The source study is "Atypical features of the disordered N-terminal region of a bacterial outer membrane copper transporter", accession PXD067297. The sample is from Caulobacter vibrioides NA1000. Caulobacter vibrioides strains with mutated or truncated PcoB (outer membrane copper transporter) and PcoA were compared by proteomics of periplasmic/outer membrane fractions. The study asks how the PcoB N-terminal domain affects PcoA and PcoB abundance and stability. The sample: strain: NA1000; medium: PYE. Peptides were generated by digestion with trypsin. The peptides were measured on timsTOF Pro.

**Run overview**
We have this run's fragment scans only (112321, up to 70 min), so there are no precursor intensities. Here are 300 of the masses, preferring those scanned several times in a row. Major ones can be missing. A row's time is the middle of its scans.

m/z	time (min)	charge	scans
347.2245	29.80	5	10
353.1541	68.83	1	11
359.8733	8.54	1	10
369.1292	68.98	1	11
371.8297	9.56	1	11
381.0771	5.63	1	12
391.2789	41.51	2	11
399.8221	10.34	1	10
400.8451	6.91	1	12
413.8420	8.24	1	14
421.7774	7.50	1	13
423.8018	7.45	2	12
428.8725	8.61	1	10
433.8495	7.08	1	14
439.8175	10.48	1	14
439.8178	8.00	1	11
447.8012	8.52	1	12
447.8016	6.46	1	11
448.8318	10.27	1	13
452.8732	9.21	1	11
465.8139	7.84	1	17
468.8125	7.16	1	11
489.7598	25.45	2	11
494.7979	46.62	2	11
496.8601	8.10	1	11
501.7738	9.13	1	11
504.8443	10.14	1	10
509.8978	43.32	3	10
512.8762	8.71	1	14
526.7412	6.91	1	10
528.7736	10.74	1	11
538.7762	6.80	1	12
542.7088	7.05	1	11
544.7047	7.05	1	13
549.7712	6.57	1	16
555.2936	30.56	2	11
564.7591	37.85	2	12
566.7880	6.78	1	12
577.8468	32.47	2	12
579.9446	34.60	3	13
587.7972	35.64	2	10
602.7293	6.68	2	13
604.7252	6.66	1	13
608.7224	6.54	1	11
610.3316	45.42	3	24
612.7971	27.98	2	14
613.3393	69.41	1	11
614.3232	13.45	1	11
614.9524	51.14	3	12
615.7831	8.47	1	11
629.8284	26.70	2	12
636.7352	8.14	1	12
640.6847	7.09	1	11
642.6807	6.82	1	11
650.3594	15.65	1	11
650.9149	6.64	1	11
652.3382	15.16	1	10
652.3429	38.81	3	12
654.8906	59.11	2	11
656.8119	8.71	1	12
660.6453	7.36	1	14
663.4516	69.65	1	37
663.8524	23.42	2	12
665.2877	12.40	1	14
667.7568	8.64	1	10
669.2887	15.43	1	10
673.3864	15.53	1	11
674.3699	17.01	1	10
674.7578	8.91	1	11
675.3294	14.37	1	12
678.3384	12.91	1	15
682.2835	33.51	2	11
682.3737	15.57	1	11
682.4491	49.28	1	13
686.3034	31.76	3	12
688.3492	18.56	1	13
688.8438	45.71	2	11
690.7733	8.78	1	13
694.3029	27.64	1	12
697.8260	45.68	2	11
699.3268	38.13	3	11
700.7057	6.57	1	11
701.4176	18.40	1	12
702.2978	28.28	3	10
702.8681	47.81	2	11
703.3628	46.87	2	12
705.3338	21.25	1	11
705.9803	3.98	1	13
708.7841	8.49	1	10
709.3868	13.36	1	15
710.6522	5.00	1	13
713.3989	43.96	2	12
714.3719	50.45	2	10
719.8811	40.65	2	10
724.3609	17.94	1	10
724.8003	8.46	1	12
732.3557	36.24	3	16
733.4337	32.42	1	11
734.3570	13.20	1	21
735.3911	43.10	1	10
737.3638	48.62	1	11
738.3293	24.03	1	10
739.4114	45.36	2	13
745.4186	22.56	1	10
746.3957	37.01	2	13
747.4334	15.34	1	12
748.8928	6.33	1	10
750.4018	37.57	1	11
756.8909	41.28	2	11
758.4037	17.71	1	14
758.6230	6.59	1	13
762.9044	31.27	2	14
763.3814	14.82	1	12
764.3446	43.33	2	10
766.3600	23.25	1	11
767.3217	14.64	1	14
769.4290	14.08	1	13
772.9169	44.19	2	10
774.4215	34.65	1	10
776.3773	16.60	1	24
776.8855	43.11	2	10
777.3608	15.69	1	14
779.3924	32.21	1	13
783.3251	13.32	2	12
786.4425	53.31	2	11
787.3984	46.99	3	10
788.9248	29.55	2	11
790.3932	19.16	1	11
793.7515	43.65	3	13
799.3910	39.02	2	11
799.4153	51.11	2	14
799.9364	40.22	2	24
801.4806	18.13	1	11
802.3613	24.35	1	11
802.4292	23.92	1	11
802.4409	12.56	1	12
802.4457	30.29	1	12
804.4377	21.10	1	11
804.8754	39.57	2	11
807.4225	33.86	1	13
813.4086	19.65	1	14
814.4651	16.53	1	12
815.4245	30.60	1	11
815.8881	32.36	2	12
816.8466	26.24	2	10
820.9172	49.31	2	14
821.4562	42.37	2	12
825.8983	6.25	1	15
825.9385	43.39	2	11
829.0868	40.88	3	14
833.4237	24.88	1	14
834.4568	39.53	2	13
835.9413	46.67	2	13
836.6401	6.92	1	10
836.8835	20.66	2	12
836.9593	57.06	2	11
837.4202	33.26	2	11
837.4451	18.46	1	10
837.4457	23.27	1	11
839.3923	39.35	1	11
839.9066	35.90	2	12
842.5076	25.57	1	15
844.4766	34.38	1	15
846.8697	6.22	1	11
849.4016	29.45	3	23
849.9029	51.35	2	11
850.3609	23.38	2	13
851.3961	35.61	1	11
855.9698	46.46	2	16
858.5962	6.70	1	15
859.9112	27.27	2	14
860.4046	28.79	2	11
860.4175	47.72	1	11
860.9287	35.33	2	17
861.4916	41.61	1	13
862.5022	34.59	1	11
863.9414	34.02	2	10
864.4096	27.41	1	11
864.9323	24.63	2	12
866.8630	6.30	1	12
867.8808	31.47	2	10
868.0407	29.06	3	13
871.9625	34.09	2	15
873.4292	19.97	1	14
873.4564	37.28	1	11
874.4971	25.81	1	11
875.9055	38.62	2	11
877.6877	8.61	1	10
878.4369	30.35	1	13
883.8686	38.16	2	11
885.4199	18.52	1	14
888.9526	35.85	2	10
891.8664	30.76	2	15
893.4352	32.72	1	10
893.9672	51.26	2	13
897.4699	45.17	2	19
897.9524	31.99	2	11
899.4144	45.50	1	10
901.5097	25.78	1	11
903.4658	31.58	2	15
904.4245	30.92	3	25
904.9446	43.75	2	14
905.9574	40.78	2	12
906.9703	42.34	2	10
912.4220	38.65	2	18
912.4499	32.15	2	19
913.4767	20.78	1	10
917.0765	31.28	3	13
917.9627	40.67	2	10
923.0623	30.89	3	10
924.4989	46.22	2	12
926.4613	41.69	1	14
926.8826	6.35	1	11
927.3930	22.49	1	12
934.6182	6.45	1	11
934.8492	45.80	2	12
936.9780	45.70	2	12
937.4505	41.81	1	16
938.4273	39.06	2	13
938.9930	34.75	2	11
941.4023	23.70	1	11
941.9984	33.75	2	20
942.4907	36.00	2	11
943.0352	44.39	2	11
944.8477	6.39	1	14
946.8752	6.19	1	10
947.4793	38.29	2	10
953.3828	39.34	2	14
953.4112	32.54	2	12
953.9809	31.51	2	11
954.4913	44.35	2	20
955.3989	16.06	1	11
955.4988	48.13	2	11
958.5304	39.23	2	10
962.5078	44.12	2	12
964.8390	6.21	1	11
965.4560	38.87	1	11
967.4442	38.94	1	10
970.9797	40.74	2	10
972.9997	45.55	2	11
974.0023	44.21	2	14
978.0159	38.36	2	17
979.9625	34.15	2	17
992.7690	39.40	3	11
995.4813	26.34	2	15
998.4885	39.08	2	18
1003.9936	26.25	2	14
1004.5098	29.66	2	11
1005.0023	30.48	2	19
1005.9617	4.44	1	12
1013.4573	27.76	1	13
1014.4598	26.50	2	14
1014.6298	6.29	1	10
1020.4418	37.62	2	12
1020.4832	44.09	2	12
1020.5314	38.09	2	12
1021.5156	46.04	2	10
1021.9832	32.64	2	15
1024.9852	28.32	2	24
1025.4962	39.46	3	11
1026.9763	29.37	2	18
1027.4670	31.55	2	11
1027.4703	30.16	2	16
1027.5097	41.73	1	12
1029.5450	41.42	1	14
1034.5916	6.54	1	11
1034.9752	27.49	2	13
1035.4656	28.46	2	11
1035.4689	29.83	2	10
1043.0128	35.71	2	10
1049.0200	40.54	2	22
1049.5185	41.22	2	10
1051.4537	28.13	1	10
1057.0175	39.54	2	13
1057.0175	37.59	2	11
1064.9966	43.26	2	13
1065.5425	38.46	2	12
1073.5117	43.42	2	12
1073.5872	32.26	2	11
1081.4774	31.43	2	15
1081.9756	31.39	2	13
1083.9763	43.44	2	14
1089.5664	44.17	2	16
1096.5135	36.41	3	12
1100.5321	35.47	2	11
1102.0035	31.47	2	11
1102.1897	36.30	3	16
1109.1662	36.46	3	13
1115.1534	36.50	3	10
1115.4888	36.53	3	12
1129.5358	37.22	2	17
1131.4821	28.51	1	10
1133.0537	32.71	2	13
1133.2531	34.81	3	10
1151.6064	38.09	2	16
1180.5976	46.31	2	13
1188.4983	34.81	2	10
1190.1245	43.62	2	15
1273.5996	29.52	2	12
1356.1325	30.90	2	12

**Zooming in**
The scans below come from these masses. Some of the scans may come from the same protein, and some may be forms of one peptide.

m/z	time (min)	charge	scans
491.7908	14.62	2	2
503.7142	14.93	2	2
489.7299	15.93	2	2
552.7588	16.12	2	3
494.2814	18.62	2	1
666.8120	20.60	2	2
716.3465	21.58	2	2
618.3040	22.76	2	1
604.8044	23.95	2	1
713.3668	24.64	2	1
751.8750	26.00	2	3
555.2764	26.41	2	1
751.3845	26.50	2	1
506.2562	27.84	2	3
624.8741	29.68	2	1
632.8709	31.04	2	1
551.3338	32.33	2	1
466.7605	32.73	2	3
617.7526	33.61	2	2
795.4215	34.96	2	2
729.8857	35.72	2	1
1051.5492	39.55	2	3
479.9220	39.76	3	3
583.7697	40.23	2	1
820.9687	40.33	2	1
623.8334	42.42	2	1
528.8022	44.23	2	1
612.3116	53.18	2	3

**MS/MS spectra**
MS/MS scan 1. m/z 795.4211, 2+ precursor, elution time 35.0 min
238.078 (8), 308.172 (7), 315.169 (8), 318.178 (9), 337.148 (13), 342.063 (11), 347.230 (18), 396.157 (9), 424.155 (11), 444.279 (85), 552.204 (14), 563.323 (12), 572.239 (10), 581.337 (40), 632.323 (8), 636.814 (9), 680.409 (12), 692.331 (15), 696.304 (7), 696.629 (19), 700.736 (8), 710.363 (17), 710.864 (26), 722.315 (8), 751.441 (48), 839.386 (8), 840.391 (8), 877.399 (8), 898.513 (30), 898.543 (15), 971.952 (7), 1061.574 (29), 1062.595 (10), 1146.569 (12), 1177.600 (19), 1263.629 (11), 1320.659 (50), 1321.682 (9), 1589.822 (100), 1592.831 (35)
Labelled peaks:
* 347.230 = y3
* 444.279 = y4
* 581.337 = y5
* 680.409 = y6
* 751.441 = y7
* 898.513 = y8
* 1061.574 = y9
* 1263.629 = y11
* 632.323 = y11++
* 1320.659 = y12
* 710.363 = y13++
* 692.331 = b7
* 839.386 = b8
* 1146.569 = b11
* 563.323 = y5-H2O
* 1589.822 = precursor
* 308.172 = internal-AVH
* 318.178 = internal-FAV
* 710.864 = y13++ isotope
* 840.391 = b8 isotope
First choice: GLVGSDYFAVHPTVK
Probability: 0.99

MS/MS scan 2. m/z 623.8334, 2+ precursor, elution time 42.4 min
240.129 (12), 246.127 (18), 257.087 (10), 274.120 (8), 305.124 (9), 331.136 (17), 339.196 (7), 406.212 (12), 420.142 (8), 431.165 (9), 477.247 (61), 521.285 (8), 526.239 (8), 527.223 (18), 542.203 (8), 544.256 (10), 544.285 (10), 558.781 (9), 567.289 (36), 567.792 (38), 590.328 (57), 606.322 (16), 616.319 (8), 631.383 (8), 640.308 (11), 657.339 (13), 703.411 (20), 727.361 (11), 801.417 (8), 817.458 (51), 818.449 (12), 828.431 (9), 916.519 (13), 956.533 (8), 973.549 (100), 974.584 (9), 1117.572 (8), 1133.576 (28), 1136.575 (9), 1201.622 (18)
Labelled peaks:
* 406.212 = y3
* 477.247 = y4
* 590.328 = y5
* 703.411 = y6
* 817.458 = y7
* 916.519 = y8
* 973.549 = y9
* 1133.576 = y10
* 567.289 = y10++
* 274.120 = b2
* 544.256 = b5
* 657.339 = b6
* 956.533 = y9-NH3
* 558.781 = y10-NH3++
* 526.239 = b5-H2O
* 527.223 = b5-NH3
* 640.308 = b6-NH3
* 246.127 = a2
* 567.792 = y10++ isotope
First choice: LC[Carbamidomethyl]GVNLLAQMK
Probability: 0.99

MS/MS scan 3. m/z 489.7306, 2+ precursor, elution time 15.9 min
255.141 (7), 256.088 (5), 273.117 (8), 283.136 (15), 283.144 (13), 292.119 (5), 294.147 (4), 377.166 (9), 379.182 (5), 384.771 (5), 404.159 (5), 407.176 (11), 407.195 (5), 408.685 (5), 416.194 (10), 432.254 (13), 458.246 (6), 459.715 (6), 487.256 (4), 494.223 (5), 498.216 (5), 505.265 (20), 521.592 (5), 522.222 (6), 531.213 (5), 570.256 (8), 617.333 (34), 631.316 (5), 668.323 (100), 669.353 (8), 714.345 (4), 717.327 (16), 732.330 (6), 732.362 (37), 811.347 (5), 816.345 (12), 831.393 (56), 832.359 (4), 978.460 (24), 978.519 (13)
Labelled peaks:
* 377.166 = y3
* 505.265 = y4
* 668.323 = y5
* 831.393 = y6
* 416.194 = y6++
* 717.327 = b5
* 832.359 = b6
* 487.256 = y4-H2O
* 407.195 = y6-H2O++
* 283.144 = a2
* 978.460 = precursor
* 522.222 = internal-YKDD
* 570.256 = internal-YYKD
First choice: FYYKDDK
Probability: 0.99

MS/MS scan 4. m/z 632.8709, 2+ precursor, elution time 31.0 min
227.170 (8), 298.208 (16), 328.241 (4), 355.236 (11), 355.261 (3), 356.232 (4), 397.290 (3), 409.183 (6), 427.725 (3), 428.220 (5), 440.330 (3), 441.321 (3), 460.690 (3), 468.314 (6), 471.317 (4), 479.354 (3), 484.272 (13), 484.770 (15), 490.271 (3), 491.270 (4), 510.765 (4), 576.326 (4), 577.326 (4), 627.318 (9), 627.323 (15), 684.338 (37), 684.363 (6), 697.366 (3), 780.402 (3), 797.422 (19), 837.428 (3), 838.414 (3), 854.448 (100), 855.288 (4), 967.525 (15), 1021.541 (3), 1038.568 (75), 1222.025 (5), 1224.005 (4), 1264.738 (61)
Labelled peaks:
* 490.271 = y4
* 627.323 = y5
* 684.338 = y6
* 797.422 = y7
* 854.448 = y8
* 427.725 = y8++
* 967.525 = y9
* 484.272 = y9++
* 1038.568 = y10
* 576.326 = y11++
* 227.170 = b2
* 298.208 = b3
* 468.314 = b5
* 780.402 = y7-NH3
* 837.428 = y8-NH3
* 1021.541 = y10-NH3
* 1264.738 = precursor
* 409.183 = internal-GHDV
* 484.770 = y9++ isotope
First choice: LIAIGIGHDVTR
Probability: 0.99

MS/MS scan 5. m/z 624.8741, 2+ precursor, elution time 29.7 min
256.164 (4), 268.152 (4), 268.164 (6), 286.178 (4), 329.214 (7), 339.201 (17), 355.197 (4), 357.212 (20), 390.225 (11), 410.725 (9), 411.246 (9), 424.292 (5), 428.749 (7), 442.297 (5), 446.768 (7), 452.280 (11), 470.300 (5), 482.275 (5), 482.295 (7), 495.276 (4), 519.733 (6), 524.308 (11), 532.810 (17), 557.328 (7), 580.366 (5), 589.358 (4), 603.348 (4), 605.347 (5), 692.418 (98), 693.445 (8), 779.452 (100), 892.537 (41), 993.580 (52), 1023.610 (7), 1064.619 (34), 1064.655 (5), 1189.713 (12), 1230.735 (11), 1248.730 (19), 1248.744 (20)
Labelled peaks:
* 411.246 = y3
* 482.275 = y4
* 692.418 = y6
* 779.452 = y7
* 390.225 = y7++
* 892.537 = y8
* 446.768 = y8++
* 993.580 = y9
* 1064.619 = y10
* 532.810 = y10++
* 589.358 = y11++
* 256.164 = b3
* 357.212 = b4
* 470.300 = b5
* 557.328 = b6
* 524.308 = y10-NH3++
* 339.201 = b4-H2O
* 452.280 = b5-H2O
* 1248.744 = precursor
First choice: AIATLSPIAHVR
Probability: 0.99

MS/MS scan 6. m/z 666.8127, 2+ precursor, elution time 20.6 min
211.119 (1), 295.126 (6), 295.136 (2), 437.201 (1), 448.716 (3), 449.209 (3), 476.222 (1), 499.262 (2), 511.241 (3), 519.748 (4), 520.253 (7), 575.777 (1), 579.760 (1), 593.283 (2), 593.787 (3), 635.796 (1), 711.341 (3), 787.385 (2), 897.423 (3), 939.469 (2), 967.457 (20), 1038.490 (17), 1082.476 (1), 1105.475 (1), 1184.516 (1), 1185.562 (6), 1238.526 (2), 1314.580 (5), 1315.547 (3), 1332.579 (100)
Labelled peaks:
* 295.126 = y2
* 437.201 = y4
* 1105.475 = y11
* 499.262 = b5
* 711.341 = b7
* 448.716 = b9++
* 967.457 = b10
* 1038.490 = b11
* 519.748 = b11++
* 1185.562 = b12
* 593.283 = b12++
* 211.119 = b2-NH3
* 511.241 = b11-NH3++
First choice: ARPSSPDGQAAFE
Probability: 0.99

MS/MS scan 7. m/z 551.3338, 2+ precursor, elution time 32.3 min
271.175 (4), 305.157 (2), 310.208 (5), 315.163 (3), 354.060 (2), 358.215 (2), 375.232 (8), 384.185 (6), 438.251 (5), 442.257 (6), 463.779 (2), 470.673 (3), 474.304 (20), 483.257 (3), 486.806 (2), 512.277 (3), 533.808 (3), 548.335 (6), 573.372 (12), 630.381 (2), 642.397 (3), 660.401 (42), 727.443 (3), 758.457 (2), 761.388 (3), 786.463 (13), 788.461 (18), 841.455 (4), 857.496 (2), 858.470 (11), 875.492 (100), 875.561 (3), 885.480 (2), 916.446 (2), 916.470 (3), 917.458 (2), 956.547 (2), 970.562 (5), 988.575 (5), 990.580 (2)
Labelled peaks:
* 375.232 = y3
* 474.304 = y4
* 573.372 = y5
* 660.401 = y6
* 788.461 = y7
* 875.492 = y8
* 438.251 = y8++
* 988.575 = y9
* 442.257 = b4
* 727.443 = b7
* 271.175 = y2-NH3
* 358.215 = y3-NH3
* 642.397 = y6-H2O
* 857.496 = y8-H2O
* 858.470 = y8-NH3
* 970.562 = y9-H2O
* 512.277 = b5-NH3
* 315.163 = internal-QSV
First choice: LLSQSVVSLR
Probability: 0.99

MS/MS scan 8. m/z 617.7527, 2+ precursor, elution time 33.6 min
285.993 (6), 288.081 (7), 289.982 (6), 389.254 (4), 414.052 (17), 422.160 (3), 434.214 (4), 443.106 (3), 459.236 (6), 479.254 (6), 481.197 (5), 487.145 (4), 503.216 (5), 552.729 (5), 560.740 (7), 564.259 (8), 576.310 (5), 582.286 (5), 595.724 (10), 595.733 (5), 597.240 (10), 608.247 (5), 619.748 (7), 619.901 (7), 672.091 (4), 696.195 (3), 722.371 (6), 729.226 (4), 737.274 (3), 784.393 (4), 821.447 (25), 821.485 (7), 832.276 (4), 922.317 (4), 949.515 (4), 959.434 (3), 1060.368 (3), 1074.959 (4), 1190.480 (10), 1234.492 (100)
Labelled peaks: nothing assigned
First choice: no reliable match

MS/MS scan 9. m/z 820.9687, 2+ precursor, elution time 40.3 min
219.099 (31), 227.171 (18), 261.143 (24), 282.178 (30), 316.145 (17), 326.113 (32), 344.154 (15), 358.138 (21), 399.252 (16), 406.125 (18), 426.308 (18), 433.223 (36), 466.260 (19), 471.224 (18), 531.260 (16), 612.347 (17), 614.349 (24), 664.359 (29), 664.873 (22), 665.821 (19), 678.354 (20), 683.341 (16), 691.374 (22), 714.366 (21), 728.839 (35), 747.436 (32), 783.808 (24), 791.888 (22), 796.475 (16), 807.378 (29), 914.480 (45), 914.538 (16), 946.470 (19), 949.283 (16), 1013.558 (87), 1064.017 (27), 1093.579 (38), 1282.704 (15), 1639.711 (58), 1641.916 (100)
Labelled peaks:
* 219.099 = y2
* 714.366 = y6
* 914.480 = y8
* 1013.558 = y9
* 664.359 = y12++
* 227.171 = b2
* 747.436 = b14++
* 282.178 = internal-PIA
First choice: LLSQSVVSLREPIAE
Probability: 0.99

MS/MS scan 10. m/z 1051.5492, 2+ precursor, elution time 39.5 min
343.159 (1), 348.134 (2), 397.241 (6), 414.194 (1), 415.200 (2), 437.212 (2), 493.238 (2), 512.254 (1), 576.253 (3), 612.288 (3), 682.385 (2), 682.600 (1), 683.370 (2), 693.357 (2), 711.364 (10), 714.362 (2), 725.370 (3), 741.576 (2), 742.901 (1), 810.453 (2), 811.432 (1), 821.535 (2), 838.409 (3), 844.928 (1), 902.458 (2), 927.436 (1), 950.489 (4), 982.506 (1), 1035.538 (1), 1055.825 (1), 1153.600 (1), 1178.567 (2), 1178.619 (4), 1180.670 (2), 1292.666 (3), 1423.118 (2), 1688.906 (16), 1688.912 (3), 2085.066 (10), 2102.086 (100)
Labelled peaks:
* 838.409 = y8
* 1178.619 = y12
* 1292.666 = y13
* 1688.906 = y17
* 902.458 = y18++
* 414.194 = b5
* 612.288 = b7
* 711.364 = b8
* 950.489 = y19-NH3++
* 493.238 = b6-H2O
* 693.357 = b8-H2O
* 683.370 = a8
* 2102.086 = precursor
* 343.159 = internal-GGLD
* 397.241 = internal-PTVV
First choice: AGGLDPTVVNGGIINAYGTNAK
Probability: 0.90

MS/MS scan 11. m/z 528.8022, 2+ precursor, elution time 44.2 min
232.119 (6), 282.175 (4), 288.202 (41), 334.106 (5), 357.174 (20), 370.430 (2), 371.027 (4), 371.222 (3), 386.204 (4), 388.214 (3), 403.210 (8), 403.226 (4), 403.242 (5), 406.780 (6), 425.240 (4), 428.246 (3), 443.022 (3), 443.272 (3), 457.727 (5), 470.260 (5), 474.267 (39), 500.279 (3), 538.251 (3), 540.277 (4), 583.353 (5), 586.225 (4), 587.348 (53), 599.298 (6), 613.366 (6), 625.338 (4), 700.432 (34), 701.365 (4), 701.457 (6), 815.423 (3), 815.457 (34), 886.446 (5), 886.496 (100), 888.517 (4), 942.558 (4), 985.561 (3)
Labelled peaks:
* 288.202 = y2
* 403.226 = y3
* 474.267 = y4
* 587.348 = y5
* 700.432 = y6
* 815.457 = y7
* 886.496 = y8
* 985.561 = y9
* 357.174 = b4
* 470.260 = b5
* 386.204 = y3-NH3
First choice: AVADIIADLR
Probability: 0.99

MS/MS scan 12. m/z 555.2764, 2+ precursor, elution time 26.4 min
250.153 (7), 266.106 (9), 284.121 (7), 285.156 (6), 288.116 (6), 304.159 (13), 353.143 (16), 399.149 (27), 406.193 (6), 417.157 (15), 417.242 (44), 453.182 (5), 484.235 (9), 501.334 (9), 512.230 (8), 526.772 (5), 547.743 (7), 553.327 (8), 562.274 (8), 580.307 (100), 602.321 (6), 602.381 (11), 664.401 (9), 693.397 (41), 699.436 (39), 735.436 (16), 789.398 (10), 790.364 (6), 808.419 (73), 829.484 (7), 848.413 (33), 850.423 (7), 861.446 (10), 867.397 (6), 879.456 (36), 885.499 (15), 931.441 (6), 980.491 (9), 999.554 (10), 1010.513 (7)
Labelled peaks:
* 304.159 = y2
* 417.242 = y3
* 580.307 = y4
* 693.397 = y5
* 808.419 = y6
* 879.456 = y7
* 980.491 = y8
* 417.157 = b4
* 861.446 = y7-H2O
* 284.121 = b3-H2O
* 399.149 = b4-H2O
* 512.230 = b5-H2O
* 288.116 = internal-TAD
* 406.193 = internal-YLE
First choice: ETADLYLER
Probability: 0.99

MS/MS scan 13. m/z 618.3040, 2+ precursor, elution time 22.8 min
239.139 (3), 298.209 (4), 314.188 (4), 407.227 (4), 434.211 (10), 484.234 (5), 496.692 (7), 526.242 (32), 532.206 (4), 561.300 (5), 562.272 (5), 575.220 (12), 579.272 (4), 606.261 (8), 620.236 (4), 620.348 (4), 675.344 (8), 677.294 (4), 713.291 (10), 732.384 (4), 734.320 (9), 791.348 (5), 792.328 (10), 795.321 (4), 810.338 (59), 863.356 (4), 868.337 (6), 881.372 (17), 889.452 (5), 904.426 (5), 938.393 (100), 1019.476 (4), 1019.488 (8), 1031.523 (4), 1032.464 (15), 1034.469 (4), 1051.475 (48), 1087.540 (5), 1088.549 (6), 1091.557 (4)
Labelled peaks:
* 810.338 = y8
* 881.372 = y9
* 938.393 = y10
* 1051.475 = y11
* 526.242 = y11++
* 298.209 = b3
* 1031.523 = b11
* 1088.549 = b12
* 792.328 = y8-H2O
* 863.356 = y9-H2O
* 434.211 = internal-PHAQ
* 606.261 = internal-PHAQGD
First choice: ALIGAPHAQGDGE
Probability: 0.99

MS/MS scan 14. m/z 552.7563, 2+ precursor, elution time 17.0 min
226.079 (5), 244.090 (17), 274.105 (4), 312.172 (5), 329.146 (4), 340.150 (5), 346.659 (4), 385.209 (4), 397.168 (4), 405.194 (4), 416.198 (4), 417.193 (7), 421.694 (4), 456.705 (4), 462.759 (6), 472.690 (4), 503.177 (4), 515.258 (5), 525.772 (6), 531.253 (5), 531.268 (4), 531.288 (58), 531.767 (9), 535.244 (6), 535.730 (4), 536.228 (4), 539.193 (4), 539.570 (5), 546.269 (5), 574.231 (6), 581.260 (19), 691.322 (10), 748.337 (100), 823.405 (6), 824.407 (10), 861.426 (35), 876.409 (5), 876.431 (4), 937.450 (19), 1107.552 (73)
Labelled peaks:
* 531.288 = y5
* 691.322 = y6
* 748.337 = y7
* 861.426 = y8
* 244.090 = b2
* 574.231 = b5
* 226.079 = b2-H2O
* 340.150 = b3-NH3
* 397.168 = b4-NH3
First choice: DQLGC[Carbamidomethyl]PTSAR
Probability: 0.85
Competing matches: none of these [0.15]

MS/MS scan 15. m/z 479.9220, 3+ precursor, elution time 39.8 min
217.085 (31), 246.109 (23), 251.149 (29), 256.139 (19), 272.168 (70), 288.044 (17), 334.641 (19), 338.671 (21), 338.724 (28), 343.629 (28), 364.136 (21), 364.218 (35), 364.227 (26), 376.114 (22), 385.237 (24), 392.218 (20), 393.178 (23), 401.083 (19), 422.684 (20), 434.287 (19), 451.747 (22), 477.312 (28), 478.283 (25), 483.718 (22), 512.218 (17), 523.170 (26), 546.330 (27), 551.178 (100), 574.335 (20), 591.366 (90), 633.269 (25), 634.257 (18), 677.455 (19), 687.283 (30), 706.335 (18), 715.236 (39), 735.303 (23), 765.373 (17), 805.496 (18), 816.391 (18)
Labelled peaks:
* 272.168 = y2
* 633.269 = y5
* 364.227 = b3
* 477.312 = b4
* 591.366 = b5
* 805.496 = b7
* 574.335 = b5-NH3
* 451.747 = b8-H2O++
First choice: LLHLNLTDMDPR
Probability: 0.35
Competing matches: none of these [0.65]

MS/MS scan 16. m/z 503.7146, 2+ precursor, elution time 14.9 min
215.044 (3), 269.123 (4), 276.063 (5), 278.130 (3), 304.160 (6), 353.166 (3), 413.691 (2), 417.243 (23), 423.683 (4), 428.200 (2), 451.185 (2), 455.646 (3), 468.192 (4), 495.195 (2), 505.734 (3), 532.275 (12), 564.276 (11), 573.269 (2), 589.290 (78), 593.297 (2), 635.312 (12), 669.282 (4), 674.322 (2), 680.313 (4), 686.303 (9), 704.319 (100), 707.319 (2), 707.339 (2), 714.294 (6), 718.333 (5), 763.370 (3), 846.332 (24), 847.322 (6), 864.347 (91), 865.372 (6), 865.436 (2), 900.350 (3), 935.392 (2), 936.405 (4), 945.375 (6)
Labelled peaks:
* 304.160 = y2
* 417.243 = y3
* 532.275 = y4
* 589.290 = y5
* 704.319 = y6
* 864.347 = y7
* 935.392 = y8
* 468.192 = y8++
* 686.303 = y6-H2O
* 846.332 = y7-H2O
* 847.322 = y7-NH3
* 495.195 = precursor-NH3++
* 276.063 = internal-C[Carbamidomethyl]D
First choice: AAC[Carbamidomethyl]DGDLER
Probability: 0.99

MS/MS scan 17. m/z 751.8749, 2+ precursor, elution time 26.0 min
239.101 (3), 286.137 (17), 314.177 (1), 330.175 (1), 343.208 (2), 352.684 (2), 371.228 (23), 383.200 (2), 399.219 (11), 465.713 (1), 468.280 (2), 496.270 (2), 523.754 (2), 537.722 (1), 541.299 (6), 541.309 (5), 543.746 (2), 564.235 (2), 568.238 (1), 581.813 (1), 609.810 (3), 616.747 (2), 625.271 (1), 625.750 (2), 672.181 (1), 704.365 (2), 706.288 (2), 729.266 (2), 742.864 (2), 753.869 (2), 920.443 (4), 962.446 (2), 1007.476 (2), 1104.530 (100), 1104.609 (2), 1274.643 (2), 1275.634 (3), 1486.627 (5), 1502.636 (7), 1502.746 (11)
Labelled peaks:
* 343.208 = y3
* 541.309 = y5
* 704.365 = y6
* 920.443 = y8
* 1007.476 = y9
* 1104.530 = y10
* 1274.643 = y12
* 286.137 = b3
* 399.219 = b4
* 496.270 = b5
* 962.446 = b9
* 371.228 = a4
* 468.280 = a5
* 742.864 = precursor-H2O++
* 1502.746 = precursor
First choice: VEGIPSSEYPTPAR
Probability: 0.99

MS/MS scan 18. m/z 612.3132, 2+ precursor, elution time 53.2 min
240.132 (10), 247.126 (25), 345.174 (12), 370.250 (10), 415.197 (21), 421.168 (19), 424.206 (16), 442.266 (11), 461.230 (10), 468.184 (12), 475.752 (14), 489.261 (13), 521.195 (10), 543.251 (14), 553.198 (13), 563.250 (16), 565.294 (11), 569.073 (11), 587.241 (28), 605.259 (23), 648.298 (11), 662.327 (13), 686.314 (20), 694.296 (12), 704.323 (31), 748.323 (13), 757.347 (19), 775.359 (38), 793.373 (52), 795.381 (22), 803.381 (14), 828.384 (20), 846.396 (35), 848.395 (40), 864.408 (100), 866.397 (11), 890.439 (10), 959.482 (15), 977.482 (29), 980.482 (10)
Labelled peaks:
* 247.126 = y2
* 793.373 = b8
* 864.408 = b9
* 977.482 = b10
* 605.259 = b6-H2O
* 704.323 = b7-H2O
* 775.359 = b8-H2O
* 846.396 = b9-H2O
* 959.482 = b10-H2O
First choice: TTTTSMVAALLD
Probability: 0.60
Competing matches: none of these [0.40]

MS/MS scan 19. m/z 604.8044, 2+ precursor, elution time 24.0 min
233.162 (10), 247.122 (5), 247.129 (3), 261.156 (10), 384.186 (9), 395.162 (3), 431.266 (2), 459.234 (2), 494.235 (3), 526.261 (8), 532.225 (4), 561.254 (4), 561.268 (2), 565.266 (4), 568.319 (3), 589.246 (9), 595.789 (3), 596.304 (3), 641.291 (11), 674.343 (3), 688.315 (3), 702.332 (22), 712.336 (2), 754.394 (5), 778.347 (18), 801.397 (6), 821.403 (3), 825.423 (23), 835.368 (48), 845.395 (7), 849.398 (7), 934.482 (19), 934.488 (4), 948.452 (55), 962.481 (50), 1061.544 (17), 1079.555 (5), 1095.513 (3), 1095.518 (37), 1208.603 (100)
Labelled peaks:
* 247.129 = y2
* 384.186 = y3
* 526.261 = y5
* 641.291 = y6
* 778.347 = y7
* 835.368 = y8
* 948.452 = y9
* 1095.518 = y10
* 261.156 = b2
* 431.266 = b4
* 568.319 = b5
* 754.394 = b7
* 825.423 = b8
* 962.481 = b9
* 1061.544 = b10
* 233.162 = a2
* 934.488 = a9
* 1208.603 = precursor
First choice: IFIGHDAAHVE
Probability: 0.99

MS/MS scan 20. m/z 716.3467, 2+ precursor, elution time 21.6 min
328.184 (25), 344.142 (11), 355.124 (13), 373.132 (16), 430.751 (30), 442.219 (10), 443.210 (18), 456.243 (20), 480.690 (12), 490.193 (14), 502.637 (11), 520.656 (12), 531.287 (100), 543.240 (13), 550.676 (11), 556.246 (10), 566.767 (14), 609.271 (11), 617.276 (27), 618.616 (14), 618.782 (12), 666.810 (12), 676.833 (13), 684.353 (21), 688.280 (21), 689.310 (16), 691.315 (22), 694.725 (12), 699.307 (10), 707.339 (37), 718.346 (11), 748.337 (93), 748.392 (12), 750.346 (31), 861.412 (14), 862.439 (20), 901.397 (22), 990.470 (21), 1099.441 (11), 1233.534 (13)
Relative to scan 14, this peptide measures about 327.18 Da heavier. The peaks in common include that scan's y5, y6, y7 and y8. Shifted by that mass: scan 14's b5 to 901.397 (b8 here).
Labelled peaks:
* 531.287 = y5
* 691.315 = y6
* 748.337 = y7
* 861.412 = y8
* 1233.534 = y11
* 617.276 = y11++
* 666.810 = y12++
* 328.184 = b3
* 443.210 = b4
* 684.353 = b6
* 901.397 = b8
* 707.339 = precursor-H2O++
* 344.142 = internal-VED
* 355.124 = internal-EDQ-H2O
* 373.132 = internal-EDQ
First choice: VVEDQLGC[Carbamidomethyl]PTSAR
Probability: 0.99

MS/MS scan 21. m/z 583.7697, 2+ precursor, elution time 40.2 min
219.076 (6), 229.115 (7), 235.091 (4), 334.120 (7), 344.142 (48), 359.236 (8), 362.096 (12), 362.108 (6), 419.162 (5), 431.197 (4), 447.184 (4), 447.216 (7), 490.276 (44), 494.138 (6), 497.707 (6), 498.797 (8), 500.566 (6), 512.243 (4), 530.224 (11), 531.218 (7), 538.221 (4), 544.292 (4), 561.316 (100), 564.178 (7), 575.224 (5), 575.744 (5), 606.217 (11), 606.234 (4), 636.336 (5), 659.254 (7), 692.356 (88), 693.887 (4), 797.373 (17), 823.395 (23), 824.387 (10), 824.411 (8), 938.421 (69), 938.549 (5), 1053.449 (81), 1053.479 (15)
Labelled peaks:
* 359.236 = y3
* 490.276 = y4
* 561.316 = y5
* 692.356 = y6
* 823.395 = y7
* 938.421 = y8
* 1053.449 = y9
* 229.115 = b2
* 344.142 = b3
* 606.234 = b5
* 544.292 = y5-NH3
* 659.254 = b6-H2O
First choice: IDDMMAMALR
Probability: 0.99

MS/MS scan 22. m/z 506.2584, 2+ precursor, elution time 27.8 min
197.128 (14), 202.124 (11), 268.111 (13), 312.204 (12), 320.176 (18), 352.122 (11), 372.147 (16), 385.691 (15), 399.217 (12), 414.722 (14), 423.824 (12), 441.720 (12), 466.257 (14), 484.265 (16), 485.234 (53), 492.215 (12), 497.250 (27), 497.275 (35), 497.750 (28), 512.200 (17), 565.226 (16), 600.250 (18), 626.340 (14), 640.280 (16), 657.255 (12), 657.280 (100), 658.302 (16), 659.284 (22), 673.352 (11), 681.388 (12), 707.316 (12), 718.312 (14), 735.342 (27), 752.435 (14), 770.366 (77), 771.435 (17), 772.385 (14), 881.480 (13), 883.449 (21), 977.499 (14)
Labelled peaks:
* 372.147 = y3
* 485.234 = y4
* 657.280 = y6
* 770.366 = y7
* 385.691 = y7++
* 883.449 = y8
* 497.250 = precursor-H2O++
* 497.750 = precursor-NH3++
First choice: QLLGDISHE
Probability: 0.99

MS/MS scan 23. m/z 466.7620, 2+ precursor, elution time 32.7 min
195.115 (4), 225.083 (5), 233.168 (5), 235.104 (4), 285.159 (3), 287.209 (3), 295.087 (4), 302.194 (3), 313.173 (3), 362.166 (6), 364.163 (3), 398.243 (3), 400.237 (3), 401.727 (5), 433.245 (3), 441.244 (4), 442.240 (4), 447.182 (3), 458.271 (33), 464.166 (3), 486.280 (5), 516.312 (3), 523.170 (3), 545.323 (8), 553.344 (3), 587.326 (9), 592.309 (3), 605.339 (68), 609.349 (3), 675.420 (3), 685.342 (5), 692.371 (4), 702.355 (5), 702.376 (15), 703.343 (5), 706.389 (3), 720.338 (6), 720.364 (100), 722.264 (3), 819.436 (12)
Labelled peaks:
* 458.271 = y4
* 605.339 = y5
* 720.364 = y6
* 819.436 = y7
* 441.244 = y4-NH3
* 587.326 = y5-H2O
* 702.355 = y6-H2O
* 703.343 = y6-NH3
First choice: LVDFPSVR
Probability: 0.99

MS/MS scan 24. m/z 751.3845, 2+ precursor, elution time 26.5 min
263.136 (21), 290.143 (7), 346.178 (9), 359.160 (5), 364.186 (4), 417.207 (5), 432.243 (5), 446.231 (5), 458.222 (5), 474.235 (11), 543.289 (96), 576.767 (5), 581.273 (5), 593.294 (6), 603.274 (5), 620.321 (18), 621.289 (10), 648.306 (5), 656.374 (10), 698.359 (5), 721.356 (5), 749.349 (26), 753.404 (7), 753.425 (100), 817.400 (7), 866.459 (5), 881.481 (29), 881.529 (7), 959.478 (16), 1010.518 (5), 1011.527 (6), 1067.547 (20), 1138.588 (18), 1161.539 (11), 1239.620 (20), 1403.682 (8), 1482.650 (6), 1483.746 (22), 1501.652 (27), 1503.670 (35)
Labelled peaks:
* 290.143 = y2
* 446.231 = y4
* 543.289 = y5
* 656.374 = y6
* 753.425 = y7
* 881.481 = y8
* 1010.518 = y9
* 1067.547 = y10
* 1138.588 = y11
* 1239.620 = y12
* 620.321 = y12++
* 263.136 = b2
* 364.186 = b3
* 621.289 = b6
* 749.349 = b7
* 959.478 = b9
* 432.243 = y8-H2O++
* 346.178 = b3-H2O
* 417.207 = b4-H2O
* 474.235 = b5-H2O
* 603.274 = b6-H2O
* 593.294 = a6
* 1011.527 = y9 isotope
First choice: VYTAGEQPIPGVDR
Probability: 0.99

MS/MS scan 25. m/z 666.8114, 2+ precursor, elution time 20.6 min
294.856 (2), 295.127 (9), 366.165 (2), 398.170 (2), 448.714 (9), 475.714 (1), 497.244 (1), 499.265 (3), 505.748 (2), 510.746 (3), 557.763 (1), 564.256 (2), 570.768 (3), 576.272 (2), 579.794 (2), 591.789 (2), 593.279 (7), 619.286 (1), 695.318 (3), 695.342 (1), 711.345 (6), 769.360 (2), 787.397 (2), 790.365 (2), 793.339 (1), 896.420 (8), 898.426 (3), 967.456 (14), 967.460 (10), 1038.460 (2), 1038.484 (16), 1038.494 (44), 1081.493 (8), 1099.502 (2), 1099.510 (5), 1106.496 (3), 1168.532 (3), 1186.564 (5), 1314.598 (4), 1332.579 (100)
Same precursor as scan 6 and at about the same time. Recurring here: that scan's b5, b7, b9++, b10, b11, b12++ and y2.
Labelled peaks:
* 295.127 = y2
* 366.165 = y3
* 499.265 = b5
* 711.345 = b7
* 896.420 = b9
* 448.714 = b9++
* 967.460 = b10
* 1038.494 = b11
* 593.279 = b12++
* 475.714 = b10-NH3++
* 510.746 = b11-H2O++
* 1168.532 = b12-NH3
First choice: ARPSSPDGQAAFE
Probability: 0.99

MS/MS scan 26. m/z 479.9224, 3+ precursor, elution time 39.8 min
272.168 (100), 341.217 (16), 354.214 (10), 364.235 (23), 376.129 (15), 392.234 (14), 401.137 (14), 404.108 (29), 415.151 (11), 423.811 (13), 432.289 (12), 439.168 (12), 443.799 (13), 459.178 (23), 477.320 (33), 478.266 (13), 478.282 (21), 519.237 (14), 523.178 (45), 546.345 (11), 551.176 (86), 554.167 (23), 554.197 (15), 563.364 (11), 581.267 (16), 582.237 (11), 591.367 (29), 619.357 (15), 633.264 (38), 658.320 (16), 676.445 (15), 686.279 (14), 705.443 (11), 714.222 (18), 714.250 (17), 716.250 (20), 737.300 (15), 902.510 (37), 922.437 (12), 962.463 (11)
Labelled peaks:
* 272.168 = y2
* 633.264 = y5
* 364.235 = b3
* 477.320 = b4
* 591.367 = b5
* 902.510 = b8-H2O
* 563.364 = a5
* 341.217 = internal-LNL
* 478.282 = internal-LHLN
First choice: LLHLNLTDMDPR
Probability: 0.60
Competing matches: none of these [0.40]

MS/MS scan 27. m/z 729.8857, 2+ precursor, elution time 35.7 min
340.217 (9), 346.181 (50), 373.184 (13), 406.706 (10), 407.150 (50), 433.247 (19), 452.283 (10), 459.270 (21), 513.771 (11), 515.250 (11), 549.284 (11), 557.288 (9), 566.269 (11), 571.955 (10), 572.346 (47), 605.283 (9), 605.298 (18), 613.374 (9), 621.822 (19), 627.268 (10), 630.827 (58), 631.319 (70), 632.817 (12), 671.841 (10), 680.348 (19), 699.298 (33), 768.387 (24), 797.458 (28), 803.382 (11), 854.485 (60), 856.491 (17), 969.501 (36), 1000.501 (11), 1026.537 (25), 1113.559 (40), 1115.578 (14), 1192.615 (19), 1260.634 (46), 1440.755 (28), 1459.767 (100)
Labelled peaks:
* 346.181 = y3
* 459.270 = y4
* 572.346 = y5
* 797.458 = y7
* 854.485 = y8
* 969.501 = y9
* 1026.537 = y10
* 513.771 = y10++
* 1113.559 = y11
* 557.288 = y11++
* 1260.634 = y12
* 630.827 = y12++
* 680.348 = y13++
* 433.247 = b4
* 605.298 = b6
* 1000.501 = b10
* 621.822 = y12-H2O++
* 671.841 = y13-NH3++
First choice: VVFSGDGPQLLGNR
Probability: 0.99

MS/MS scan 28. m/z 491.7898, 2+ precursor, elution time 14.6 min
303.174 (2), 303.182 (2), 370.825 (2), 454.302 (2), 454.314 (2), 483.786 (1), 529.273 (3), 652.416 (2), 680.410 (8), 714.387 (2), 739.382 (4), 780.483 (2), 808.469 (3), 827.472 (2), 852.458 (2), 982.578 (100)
Labelled peaks:
* 303.174 = y2
* 529.273 = y4
* 454.314 = b4
* 680.410 = b6
* 808.469 = b7
* 739.382 = y6-NH3
* 652.416 = a6
* 982.578 = precursor
First choice: IIARPEQR
Probability: 0.90

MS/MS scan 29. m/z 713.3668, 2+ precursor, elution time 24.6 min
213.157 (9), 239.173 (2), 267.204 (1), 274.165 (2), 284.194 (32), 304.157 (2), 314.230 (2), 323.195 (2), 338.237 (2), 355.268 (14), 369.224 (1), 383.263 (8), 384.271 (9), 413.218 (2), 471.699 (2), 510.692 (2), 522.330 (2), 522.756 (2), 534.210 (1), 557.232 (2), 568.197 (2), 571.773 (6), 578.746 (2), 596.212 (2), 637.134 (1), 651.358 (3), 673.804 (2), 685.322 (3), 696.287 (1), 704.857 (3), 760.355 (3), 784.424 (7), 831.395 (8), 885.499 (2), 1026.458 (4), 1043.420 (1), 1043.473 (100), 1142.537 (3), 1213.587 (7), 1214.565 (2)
Labelled peaks:
* 304.157 = y2
* 760.355 = y7
* 831.395 = y8
* 1043.473 = y10
* 1142.537 = y11
* 571.773 = y11++
* 1213.587 = y12
* 213.157 = b2
* 284.194 = b3
* 383.263 = b4
* 1026.458 = y10-NH3
* 355.268 = a4
* 704.857 = precursor-NH3++
First choice: LVAVPDANSPTGER
Probability: 0.90

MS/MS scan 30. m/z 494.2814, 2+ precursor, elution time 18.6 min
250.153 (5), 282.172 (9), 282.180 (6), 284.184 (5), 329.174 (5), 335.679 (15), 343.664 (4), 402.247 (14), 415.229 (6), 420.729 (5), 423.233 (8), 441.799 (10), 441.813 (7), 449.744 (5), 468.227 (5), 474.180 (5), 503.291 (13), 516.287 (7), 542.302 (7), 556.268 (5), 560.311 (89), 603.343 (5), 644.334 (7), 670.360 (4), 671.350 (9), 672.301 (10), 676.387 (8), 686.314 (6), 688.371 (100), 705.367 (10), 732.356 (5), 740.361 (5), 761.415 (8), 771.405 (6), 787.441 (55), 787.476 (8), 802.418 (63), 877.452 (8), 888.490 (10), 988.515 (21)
Labelled peaks:
* 402.247 = y4
* 503.291 = y5
* 560.311 = y6
* 688.371 = y7
* 787.441 = y8
* 888.490 = y9
* 542.302 = y6-H2O
* 670.360 = y7-H2O
* 671.350 = y7-NH3
* 335.679 = y7-H2O++
* 282.180 = b3-H2O
First choice: VTVQGTVAGR
Probability: 0.99

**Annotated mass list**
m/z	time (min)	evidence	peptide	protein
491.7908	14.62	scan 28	IIARPEQR	Cobaltochelatase subunit CobT (A0A0H3C7M1)
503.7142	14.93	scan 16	AAC[Carbamidomethyl]DGDLER	Endoribonuclease L-PSP (A0A0H3CA66)
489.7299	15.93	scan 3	FYYKDDK	purC1
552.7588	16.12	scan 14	DQLGC[Carbamidomethyl]PTSAR	dTDP-4-dehydrorhamnose reductase (A0A0H3C6R2)
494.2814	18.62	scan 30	VTVQGTVAGR	Cell wall hydrolase family protein (A0A0H3CB37)
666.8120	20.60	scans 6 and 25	ARPSSPDGQAAFE	Cobaltochelatase subunit CobT (A0A0H3C7M1)
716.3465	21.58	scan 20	VVEDQLGC[Carbamidomethyl]PTSAR	dTDP-4-dehydrorhamnose reductase (A0A0H3C6R2)
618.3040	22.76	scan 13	ALIGAPHAQGDGE	histidine kinase (A0A0H3C728)
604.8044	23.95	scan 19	IFIGHDAAHVE	murC
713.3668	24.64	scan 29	LVAVPDANSPTGER	Cell wall hydrolase family protein (A0A0H3CB37)
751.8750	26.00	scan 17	VEGIPSSEYPTPAR	dTDP-4-dehydrorhamnose reductase (A0A0H3C6R2)
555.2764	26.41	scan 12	ETADLYLER	histidine kinase (A0A0H3C728)
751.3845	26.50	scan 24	VYTAGEQPIPGVDR	murC
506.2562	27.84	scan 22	QLLGDISHE	histidine kinase (A0A0H3C728)
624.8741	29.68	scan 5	AIATLSPIAHVR	histidine kinase (A0A0H3C728)
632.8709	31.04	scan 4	LIAIGIGHDVTR	Cobaltochelatase subunit CobT (A0A0H3C7M1)
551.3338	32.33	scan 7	LLSQSVVSLR	histidine kinase (A0A0H3C728)
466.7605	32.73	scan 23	LVDFPSVR	DUF2939 domain-containing protein (A0A0H3CA78)
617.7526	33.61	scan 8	not assigned	-
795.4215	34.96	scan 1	GLVGSDYFAVHPTVK	Aminopeptidase (A0A0H3CBT6)
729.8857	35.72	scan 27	VVFSGDGPQLLGNR	Cobaltochelatase subunit CobT (A0A0H3C7M1)
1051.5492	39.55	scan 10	AGGLDPTVVNGGIINAYGTNAK	murC
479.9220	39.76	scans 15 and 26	LLHLNLTDMDPR (uncertain)	histidine kinase (A0A0H3C728), if the peptide is right
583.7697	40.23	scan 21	IDDMMAMALR	purC1
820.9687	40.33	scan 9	LLSQSVVSLREPIAE	histidine kinase (A0A0H3C728)
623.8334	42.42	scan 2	LC[Carbamidomethyl]GVNLLAQMK	Endoribonuclease L-PSP (A0A0H3CA66)
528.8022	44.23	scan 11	AVADIIADLR	dTDP-4-dehydrorhamnose reductase (A0A0H3C6R2)
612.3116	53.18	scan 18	TTTTSMVAALLD (uncertain)	murC, if the peptide is right

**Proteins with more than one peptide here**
- Scans 2 and 16: 2 peptides of Endoribonuclease L-PSP (CCNA_02241, A0A0H3CA66). These scans cover residues 70-89 of its 155 residues.
- Scans 3 and 21: 2 peptides of Phosphoribosylaminoimidazole-succinocarboxamide synthase 1 (purC1, Q9A5F9). These scans cover residues 121-127 and 149-158 of its 252 residues.
- Scans 4, 6, 25, 27 and 28: 4 peptides of Cobaltochelatase subunit CobT (CCNA_00708, A0A0H3C7M1). These scans cover residues 31-44, 84-96, 521-528 and 572-583 of its 642 residues.
- Scans 5, 7, 9, 12, 13 and 22: 6 peptides of histidine kinase (CCNA_01352, A0A0H3C728). These scans cover residues 72-84, 127-141, 190-198, 311-319 and 392-403 of its 543 residues. Scans 15 and 26 may belong here too.
- Scans 10, 19 and 24: 3 peptides of UDP-N-acetylmuramate--L-alanine ligase (murC, B8H086). These scans cover residues 60-70, 136-157 and 398-411 of its 473 residues. Scan 18 may belong here too.
- Scans 11, 14, 17 and 20: 4 peptides of dTDP-4-dehydrorhamnose reductase (CCNA_01198, A0A0H3C6R2). These scans cover residues 179-191, 246-259 and 285-294 of its 300 residues.
- Scans 29 and 30: 2 peptides of Cell wall hydrolase family protein (CCNA_02965, A0A0H3CB37). These scans cover residues 339-362 of its 413 residues.